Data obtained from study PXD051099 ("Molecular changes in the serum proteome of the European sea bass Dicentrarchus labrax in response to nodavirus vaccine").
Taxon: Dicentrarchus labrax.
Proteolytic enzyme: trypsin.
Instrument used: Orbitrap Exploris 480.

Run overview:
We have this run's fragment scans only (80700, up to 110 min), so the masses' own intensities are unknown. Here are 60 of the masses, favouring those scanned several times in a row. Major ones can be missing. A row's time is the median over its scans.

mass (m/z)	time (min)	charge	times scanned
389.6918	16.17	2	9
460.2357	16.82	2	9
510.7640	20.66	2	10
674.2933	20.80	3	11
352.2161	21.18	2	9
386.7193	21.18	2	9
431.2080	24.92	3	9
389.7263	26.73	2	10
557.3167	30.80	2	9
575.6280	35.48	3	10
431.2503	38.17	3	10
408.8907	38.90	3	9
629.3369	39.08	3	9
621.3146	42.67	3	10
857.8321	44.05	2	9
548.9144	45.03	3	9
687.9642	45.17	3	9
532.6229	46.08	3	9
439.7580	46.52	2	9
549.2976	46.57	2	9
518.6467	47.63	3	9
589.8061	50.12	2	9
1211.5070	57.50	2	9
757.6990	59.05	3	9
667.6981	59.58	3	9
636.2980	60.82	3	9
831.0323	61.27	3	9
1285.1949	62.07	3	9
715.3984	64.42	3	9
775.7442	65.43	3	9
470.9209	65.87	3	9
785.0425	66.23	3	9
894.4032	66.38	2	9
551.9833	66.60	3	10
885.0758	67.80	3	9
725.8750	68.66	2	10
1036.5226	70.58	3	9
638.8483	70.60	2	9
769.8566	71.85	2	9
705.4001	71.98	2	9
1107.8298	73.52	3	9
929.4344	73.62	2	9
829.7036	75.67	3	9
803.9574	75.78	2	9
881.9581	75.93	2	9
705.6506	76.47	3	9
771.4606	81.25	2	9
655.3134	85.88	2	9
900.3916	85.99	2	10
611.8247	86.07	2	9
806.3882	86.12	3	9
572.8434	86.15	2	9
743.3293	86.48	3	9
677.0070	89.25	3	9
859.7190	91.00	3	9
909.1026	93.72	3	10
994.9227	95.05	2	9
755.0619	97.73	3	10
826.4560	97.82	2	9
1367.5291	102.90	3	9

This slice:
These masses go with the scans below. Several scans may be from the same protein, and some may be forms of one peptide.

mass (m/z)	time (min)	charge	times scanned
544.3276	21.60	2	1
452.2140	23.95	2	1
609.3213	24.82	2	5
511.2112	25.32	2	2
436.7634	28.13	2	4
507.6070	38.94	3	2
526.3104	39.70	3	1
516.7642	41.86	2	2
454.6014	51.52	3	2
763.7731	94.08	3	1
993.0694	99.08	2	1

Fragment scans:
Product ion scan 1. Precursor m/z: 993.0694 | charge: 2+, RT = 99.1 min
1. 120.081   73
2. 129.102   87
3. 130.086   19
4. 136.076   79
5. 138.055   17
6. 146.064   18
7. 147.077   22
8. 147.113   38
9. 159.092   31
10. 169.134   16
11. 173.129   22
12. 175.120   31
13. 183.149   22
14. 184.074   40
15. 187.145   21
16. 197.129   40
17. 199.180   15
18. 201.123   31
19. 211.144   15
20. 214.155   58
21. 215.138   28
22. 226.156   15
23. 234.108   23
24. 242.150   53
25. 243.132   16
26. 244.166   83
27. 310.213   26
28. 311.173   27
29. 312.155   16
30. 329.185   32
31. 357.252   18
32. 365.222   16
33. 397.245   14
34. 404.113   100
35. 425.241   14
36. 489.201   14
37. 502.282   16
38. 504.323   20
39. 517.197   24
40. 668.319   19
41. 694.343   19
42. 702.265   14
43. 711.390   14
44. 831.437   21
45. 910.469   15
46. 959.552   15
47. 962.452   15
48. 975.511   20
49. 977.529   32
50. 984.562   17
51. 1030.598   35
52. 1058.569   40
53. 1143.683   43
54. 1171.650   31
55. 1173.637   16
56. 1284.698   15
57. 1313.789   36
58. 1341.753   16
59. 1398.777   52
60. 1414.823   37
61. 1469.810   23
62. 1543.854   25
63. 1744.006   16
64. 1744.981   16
Assignment: QLSLETGILAENIVFLPK
Match probability: 0.99
Source protein: Zgc:153704 (A0A8P4GUE9)
Peaks accounted for: 120.081 (immonium F), 129.102 (y1-18), 130.086 (y1-17), 147.113 (y1), 214.155 (a2), 226.156 (y2-18), 242.150 (b2), 244.166 (y2), 311.173 (b3-18), 312.155 (b3-17), 329.185 (b3), 357.252 (y3), 425.241 (b4-17), 504.323 (y4), 959.552 (y8), 984.562 (precursor-17^2), 1030.598 (y9), 1143.683 (y10), 1313.789 (y12), 1414.823 (y13), 1543.854 (y14), 1744.006 (y16)

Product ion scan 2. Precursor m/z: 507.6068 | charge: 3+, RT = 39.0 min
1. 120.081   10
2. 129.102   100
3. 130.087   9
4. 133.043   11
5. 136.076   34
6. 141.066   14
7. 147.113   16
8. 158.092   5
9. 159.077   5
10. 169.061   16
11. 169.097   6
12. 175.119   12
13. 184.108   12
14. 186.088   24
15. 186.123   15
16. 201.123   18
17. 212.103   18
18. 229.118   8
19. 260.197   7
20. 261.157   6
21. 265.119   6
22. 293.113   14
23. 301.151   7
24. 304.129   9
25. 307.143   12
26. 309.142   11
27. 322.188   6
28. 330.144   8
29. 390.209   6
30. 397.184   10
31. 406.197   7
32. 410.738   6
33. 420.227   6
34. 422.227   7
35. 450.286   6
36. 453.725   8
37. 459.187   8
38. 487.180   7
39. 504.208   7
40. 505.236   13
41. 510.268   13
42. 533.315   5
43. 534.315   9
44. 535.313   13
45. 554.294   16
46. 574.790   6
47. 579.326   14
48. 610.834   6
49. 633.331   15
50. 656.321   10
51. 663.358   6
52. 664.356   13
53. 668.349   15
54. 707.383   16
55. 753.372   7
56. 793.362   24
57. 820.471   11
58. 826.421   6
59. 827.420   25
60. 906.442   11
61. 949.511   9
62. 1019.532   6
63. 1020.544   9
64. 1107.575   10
Assignment: GKDLSAELQEKFR
Match probability: 0.99
Source protein: Zgc:153704 (A0A8P4GUE9)
Peaks accounted for: 120.081 (immonium F), 158.092 (y1-17), 169.097 (b2-17), 175.119 (y1), 186.123 (b2), 301.151 (b3), 322.188 (y2), 410.738 (y6^2), 450.286 (y3), 554.294 (y9^2), 579.326 (y4), 610.834 (y10^2), 668.349 (y11^2), 707.383 (y5), 820.471 (y6), 949.511 (y7), 1020.544 (y8), 1107.575 (y9)

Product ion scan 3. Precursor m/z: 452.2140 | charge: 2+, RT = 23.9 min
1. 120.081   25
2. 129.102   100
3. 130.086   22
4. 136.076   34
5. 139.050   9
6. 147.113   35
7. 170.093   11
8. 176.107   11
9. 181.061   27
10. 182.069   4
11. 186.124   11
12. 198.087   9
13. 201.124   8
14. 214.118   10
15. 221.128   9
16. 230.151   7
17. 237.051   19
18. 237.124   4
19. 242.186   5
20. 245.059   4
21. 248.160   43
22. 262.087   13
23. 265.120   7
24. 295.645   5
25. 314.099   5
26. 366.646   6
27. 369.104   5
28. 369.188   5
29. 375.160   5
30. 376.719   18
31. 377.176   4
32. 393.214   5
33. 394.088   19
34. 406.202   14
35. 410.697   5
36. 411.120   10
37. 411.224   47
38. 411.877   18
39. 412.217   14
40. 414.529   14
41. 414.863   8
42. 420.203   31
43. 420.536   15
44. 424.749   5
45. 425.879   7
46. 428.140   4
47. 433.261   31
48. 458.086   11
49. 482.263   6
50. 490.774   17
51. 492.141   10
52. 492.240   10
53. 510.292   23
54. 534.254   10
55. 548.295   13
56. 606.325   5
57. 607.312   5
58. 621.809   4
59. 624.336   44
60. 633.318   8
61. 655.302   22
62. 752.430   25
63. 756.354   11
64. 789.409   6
Assignment: FTYTSER
Match probability: 0.65
Source protein: Zgc:153704 (A0A8P4GUE9), if the peptide is right
Peaks accounted for: 120.081 (immonium F), 136.076 (immonium Y), 221.128 (a2), 492.240 (y4), 655.302 (y5), 756.354 (y6)

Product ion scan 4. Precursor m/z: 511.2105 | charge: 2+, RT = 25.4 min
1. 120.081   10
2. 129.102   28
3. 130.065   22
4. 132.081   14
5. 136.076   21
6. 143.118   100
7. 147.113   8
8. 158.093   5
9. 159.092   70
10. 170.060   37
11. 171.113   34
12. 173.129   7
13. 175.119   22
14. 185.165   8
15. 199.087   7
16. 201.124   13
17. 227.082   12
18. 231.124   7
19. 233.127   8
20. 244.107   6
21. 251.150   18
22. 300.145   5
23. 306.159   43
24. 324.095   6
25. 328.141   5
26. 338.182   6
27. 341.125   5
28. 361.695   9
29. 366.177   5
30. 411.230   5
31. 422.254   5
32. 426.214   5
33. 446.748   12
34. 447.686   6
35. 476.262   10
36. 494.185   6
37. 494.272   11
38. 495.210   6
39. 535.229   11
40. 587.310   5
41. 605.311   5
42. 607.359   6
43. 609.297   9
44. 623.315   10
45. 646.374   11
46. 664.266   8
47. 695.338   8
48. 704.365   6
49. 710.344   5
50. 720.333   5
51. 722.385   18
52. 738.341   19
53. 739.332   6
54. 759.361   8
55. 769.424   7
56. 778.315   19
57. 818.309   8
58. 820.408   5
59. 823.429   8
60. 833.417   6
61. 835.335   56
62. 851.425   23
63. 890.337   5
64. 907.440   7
Assignment: WGNENDMR
Match probability: 0.99
Source protein: Zgc:153704 (A0A8P4GUE9)
Peaks accounted for: 158.093 (y1-17), 159.092 (immonium W), 175.119 (y1), 244.107 (b2), 306.159 (y2), 341.125 (b3-17), 535.229 (y4), 664.266 (y5), 778.315 (y6), 818.309 (y7-17), 835.335 (y7)

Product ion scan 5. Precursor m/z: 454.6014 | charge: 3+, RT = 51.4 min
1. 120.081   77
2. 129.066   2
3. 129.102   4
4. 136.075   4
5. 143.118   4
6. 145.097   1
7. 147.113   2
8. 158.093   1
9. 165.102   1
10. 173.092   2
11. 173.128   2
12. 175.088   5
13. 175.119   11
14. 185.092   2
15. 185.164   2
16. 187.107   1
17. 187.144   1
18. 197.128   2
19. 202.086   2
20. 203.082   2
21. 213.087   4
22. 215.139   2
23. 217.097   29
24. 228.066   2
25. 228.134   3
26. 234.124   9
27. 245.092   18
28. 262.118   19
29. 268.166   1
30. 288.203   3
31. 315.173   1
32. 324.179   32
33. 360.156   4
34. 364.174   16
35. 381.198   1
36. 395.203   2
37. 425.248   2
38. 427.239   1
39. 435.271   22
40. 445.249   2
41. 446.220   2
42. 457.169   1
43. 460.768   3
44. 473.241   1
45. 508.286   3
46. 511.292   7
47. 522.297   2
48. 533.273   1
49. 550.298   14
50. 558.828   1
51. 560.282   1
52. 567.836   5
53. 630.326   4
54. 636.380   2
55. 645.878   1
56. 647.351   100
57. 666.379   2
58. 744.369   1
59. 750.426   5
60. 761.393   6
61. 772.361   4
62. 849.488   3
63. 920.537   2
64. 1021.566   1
Assignment: AGVLTAVNKLYGR
Match probability: 0.90
Source protein: Zgc:153704 (A0A8P4GUE9)
Peaks accounted for: 129.066 (b2), 136.075 (immonium Y), 158.093 (y1-17), 175.119 (y1), 228.134 (b3), 395.203 (y3), 425.248 (y7^2), 460.768 (y8^2), 508.286 (y4), 511.292 (y9^2), 558.828 (y10-18^2), 567.836 (y10^2), 636.380 (y5), 645.878 (y12^2), 750.426 (y6), 849.488 (y7), 920.537 (y8)

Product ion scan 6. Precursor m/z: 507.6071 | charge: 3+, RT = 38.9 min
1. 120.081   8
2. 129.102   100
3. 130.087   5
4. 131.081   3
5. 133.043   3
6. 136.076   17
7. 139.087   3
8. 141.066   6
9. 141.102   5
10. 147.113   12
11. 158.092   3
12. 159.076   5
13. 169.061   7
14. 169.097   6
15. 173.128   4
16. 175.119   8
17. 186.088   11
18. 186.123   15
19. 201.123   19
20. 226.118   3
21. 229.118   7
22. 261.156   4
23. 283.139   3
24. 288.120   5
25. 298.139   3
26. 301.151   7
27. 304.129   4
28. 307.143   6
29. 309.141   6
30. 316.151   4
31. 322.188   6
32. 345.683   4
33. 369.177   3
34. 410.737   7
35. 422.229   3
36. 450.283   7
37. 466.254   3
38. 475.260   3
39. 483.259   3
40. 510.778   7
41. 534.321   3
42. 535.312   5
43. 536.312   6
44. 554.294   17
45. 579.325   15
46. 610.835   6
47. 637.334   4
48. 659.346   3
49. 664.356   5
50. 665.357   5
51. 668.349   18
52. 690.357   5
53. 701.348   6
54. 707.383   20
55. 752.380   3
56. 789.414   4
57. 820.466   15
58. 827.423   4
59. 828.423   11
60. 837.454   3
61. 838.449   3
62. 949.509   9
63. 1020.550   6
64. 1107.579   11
The same precursor as scan 2 and at about the same time. The peaks in common include scan 2's y6, y6^2, y7, y8, y9, y9^2, y10^2 and y11^2.
Assignment: GKDLSAELQEKFR
Match probability: 0.99
Source protein: Zgc:153704 (A0A8P4GUE9)
Peaks accounted for: 120.081 (immonium F), 131.081 (internal SA-28), 141.066 (internal SA-18), 158.092 (y1-17), 159.076 (internal SA), 169.097 (b2-17), 173.128 (internal LS-28), 175.119 (y1), 186.123 (b2), 201.123 (internal LS), 229.118 (internal DL), 283.139 (b3-18), 288.120 (internal SAE), 298.139 (internal DLS-18), 301.151 (b3), 316.151 (internal DLS), 322.188 (y2), 345.683 (y5-17^2), 410.737 (y6^2), 450.283 (y3), 466.254 (y7-18^2), 475.260 (y7^2), 483.259 (b5-18), 510.778 (y8^2), 554.294 (y9^2), 579.325 (y4), 610.835 (y10^2), 659.346 (y11-18^2), 668.349 (y11^2), 690.357 (y5-17), 701.348 (b7), 707.383 (y5), 820.466 (y6), 949.509 (y7), 1020.550 (y8), 1107.579 (y9)

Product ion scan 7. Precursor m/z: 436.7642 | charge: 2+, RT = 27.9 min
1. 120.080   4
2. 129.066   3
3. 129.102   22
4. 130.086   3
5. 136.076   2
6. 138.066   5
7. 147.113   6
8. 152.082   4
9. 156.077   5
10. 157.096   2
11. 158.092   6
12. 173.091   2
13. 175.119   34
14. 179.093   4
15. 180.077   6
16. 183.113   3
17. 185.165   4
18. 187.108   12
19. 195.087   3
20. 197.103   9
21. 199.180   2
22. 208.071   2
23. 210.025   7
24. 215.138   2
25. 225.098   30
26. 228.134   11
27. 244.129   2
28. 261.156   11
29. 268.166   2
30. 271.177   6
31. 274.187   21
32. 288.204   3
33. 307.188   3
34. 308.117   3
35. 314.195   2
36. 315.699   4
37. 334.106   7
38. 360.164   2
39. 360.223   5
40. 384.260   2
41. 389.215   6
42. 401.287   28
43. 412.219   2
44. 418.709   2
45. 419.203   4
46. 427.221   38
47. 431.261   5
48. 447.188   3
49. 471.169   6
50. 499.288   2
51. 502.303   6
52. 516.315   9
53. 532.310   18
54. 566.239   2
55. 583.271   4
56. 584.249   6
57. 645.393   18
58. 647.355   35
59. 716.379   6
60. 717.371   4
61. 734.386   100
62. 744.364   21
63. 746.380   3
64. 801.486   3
Relative to scan 5, the neutral mass is about 489.27 Da lighter. Shared peaks include that scan's b2 and b3. Shifted by that mass: that scan's y5 to 147.113 (y1 here), y6 to 261.156 (y2 here), y7 to 360.223 (y3 here), y8 to 431.261 (y4 here).
Assignment: AGVLTAVNK
Match probability: 0.90
Source protein: Zgc:153704 (A0A8P4GUE9)
Peaks accounted for: 129.066 (b2), 129.102 (y1-18), 130.086 (y1-17), 147.113 (y1), 228.134 (b3), 244.129 (y2-17), 261.156 (y2), 314.195 (y6-18^2), 360.223 (y3), 431.261 (y4), 532.310 (y5), 645.393 (y6), 801.486 (y8)
Further peaks fit a co-eluting peptide: HSMDLLR (2+, m/z 436.23): 175.119 (y1), 225.098 (b2), 288.204 (y2), 401.287 (y3), 471.169 (b4), 516.315 (y4), 584.249 (b5), 647.355 (y5), 734.386 (y6)

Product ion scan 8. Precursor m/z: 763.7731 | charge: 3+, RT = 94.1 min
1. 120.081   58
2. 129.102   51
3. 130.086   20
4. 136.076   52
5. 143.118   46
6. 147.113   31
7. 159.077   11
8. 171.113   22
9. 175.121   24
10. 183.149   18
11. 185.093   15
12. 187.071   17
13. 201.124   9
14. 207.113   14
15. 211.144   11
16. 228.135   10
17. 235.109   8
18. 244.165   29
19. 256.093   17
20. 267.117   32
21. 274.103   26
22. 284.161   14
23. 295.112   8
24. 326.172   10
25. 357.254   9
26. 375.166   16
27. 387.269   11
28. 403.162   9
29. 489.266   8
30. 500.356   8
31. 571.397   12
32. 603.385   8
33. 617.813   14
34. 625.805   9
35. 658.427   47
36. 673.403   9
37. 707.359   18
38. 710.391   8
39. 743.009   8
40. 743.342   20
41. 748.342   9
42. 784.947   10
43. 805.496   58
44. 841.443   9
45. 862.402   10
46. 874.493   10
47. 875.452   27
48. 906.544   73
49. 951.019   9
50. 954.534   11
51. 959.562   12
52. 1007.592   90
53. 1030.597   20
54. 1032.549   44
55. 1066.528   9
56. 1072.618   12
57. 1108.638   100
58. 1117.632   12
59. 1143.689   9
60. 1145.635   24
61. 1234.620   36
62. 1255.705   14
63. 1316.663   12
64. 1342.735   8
Assignment: FRQLSLETGILAENIVFLPK as its M+1 isotope
Match probability: 0.90
Source protein: Zgc:153704 (A0A8P4GUE9)
Peaks accounted for: 120.081 (immonium F), 129.102 (y1-18), 130.086 (y1-17), 147.113 (y1), 244.165 (y2), 357.254 (y3), 603.385 (y5), 874.493 (b7), 959.562 (y8), 1030.597 (y9), 1032.549 (b9), 1143.689 (y10), 1145.635 (b10)

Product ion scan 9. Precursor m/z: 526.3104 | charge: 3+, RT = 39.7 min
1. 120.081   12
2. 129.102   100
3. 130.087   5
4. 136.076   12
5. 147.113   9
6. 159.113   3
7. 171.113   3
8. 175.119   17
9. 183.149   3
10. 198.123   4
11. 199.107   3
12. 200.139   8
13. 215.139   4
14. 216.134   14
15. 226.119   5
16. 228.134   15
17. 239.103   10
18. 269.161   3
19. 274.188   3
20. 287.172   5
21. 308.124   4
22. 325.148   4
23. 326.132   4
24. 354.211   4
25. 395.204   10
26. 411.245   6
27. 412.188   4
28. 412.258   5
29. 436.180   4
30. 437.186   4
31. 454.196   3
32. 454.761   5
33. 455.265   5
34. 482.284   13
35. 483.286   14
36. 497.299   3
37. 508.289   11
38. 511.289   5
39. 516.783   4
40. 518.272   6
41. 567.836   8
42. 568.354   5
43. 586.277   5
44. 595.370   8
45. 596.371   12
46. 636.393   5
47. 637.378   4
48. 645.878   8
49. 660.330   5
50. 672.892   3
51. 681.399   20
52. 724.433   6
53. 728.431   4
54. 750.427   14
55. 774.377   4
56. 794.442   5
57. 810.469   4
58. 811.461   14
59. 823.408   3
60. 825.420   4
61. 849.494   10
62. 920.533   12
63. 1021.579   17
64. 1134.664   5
Against scan 5, this peptide measures about 215.13 Da heavier. Recurring here: that scan's y3, y4, y6, y7, y8, y9^2, y10^2 and y12^2.
Assignment: SKAGVLTAVNKLYGR
Match probability: 0.99
Source protein: Zgc:153704 (A0A8P4GUE9)
Peaks accounted for: 136.076 (immonium Y), 175.119 (y1), 198.123 (b2-18), 199.107 (b2-17), 216.134 (b2), 228.134 (internal AGV), 269.161 (b3-18), 287.172 (b3), 395.204 (y3), 497.299 (y14^3), 508.289 (y4), 511.289 (y9^2), 567.836 (y10^2), 645.878 (y12^2), 672.892 (y13-17^2), 681.399 (y13^2), 728.431 (b8), 750.427 (y6), 810.469 (b9-17), 849.494 (y7), 920.533 (y8), 1021.579 (y9), 1134.664 (y10)

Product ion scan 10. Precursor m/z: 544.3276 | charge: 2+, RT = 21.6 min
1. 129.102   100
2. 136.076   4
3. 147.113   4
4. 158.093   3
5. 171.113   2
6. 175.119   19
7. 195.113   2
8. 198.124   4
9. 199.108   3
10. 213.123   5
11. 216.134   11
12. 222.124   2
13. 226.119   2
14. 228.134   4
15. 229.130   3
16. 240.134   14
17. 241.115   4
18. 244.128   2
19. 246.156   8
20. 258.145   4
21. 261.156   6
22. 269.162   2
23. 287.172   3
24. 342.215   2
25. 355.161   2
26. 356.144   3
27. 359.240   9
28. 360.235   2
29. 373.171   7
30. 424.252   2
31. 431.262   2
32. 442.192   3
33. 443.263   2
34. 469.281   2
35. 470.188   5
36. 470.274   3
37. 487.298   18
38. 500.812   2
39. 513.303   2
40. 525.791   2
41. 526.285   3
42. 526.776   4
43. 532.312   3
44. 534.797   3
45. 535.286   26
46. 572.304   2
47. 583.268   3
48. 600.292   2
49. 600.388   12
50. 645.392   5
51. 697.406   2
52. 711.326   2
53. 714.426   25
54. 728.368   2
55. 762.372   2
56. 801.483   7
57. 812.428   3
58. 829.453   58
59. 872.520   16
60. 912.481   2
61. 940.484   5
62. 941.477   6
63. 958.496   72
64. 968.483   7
Relative to scan 7, the neutral mass is about 215.13 Da heavier. Recurring here: that scan's y1, y2, y4, y5, y6 and y8. Moved by the same mass: that scan's b3 to 443.263 (b5 here).
Assignment: SKAGVLTAVNK
Match probability: 0.90
Source protein: Zgc:153704 (A0A8P4GUE9)
Peaks accounted for: 129.102 (y1-18), 147.113 (y1), 198.124 (b2-18), 199.108 (b2-17), 216.134 (b2), 244.128 (y2-17), 258.145 (y5-17^2), 261.156 (y2), 269.162 (b3-18), 287.172 (b3), 342.215 (y3-18), 431.262 (y4), 443.263 (b5), 500.812 (y10^2), 532.312 (y5), 645.392 (y6), 801.483 (y8), 872.520 (y9)

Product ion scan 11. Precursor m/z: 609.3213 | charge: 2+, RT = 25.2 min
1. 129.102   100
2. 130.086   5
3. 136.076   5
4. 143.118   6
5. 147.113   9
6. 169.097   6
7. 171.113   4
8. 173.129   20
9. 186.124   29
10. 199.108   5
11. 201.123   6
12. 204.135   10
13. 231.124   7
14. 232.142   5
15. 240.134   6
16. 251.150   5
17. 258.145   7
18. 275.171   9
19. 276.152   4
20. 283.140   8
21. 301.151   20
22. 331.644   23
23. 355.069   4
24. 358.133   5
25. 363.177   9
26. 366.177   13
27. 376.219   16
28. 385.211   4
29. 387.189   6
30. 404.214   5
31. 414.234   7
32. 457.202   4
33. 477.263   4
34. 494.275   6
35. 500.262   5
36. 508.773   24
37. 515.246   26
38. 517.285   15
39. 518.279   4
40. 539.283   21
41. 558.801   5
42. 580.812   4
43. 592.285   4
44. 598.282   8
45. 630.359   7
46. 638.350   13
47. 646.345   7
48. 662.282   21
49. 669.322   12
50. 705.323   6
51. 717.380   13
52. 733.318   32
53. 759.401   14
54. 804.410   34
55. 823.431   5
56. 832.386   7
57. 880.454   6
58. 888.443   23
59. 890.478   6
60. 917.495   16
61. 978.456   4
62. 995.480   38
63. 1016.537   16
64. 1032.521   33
Against scan 2, this peptide measures about 303.17 Da lighter. Shared peaks include scan 2's b2 and b3. Moved by the same mass: scan 2's y3 to 147.113 (y1 here), y4 to 276.152 (y2 here), y5 to 404.214 (y3 here), y7 to 646.345 (y5 here), y8 to 717.380 (y6 here).
Assignment: GKDLSAELQEK
Match probability: 0.99
Source protein: Zgc:153704 (A0A8P4GUE9)
Peaks accounted for: 129.102 (y1-18), 130.086 (y1-17), 147.113 (y1), 169.097 (b2-17), 186.124 (b2), 258.145 (y2-18), 276.152 (y2), 283.140 (b3-18), 301.151 (b3), 387.189 (y3-17), 404.214 (y3), 414.234 (b4), 580.812 (y10^2), 646.345 (y5), 717.380 (y6), 804.410 (y7), 917.495 (y8), 1032.521 (y9)
Further peaks fit a co-eluting peptide: KEADAM[+15.9949]AVDGGQVYTAGK (3+, m/z 609.62): 204.135 (y2), 275.171 (y3), 376.219 (y4), 515.246 (b5), 539.283 (y5), 638.350 (y6), 662.282 (b6), 733.318 (b7), 823.431 (y8), 832.386 (b8), 880.454 (y9), 995.480 (y10)

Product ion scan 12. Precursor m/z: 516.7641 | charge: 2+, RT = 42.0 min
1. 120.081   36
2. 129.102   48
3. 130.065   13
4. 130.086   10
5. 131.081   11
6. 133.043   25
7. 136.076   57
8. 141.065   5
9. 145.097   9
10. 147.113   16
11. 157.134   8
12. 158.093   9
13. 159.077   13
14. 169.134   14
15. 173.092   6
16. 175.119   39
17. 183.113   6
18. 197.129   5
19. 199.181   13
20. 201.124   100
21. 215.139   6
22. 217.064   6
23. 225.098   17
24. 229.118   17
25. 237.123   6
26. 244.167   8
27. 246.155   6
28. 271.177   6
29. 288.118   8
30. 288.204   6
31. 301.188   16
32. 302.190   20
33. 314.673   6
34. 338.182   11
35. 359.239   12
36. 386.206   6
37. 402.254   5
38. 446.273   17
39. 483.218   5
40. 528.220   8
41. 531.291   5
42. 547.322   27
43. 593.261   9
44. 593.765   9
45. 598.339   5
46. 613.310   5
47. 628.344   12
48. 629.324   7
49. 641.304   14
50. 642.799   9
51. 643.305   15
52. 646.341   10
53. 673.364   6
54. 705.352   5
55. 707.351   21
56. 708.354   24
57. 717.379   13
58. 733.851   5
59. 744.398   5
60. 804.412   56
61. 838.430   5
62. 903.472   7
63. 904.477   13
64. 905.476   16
Compared with scan 11, this peptide measures about 185.11 Da lighter. Recurring here: scan 11's y1, y5, y6 and y7. Shifted by that mass: that scan's b4 to 229.118 (b2 here).
Assignment: DLSAELQEK
Match probability: 0.99
Source protein: Zgc:153704 (A0A8P4GUE9)
Peaks accounted for: 129.102 (y1-18), 130.086 (y1-17), 147.113 (y1), 201.124 (a2), 229.118 (b2), 288.118 (internal SAE), 386.206 (y3-18), 646.341 (y5), 717.379 (y6), 804.412 (y7)

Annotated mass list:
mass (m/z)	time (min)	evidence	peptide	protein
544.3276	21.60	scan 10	SKAGVLTAVNK	Zgc:153704 (A0A8P4GUE9)
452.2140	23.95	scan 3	FTYTSER (uncertain)	Zgc:153704 (A0A8P4GUE9), if the peptide is right
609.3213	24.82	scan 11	GKDLSAELQEK	Zgc:153704 (A0A8P4GUE9)
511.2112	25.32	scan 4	WGNENDMR	Zgc:153704 (A0A8P4GUE9)
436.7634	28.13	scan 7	AGVLTAVNK	Zgc:153704 (A0A8P4GUE9)
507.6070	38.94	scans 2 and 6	GKDLSAELQEKFR	Zgc:153704 (A0A8P4GUE9)
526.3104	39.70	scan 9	SKAGVLTAVNKLYGR	Zgc:153704 (A0A8P4GUE9)
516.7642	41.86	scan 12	DLSAELQEK	Zgc:153704 (A0A8P4GUE9)
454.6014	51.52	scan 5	AGVLTAVNKLYGR	Zgc:153704 (A0A8P4GUE9)
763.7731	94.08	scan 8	FRQLSLETGILAENIVFLPK as its M+1 isotope	Zgc:153704 (A0A8P4GUE9)
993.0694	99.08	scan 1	QLSLETGILAENIVFLPK	Zgc:153704 (A0A8P4GUE9)

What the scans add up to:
- Scans 1, 2, 4, 5, 6, 7, 8, 9, 10, 11 and 12: 10 peptides of Zgc:153704 (A0A8P4GUE9). These scans cover residues 106-113 and 130-175 of its 182 residues. Scan 3 may belong here too.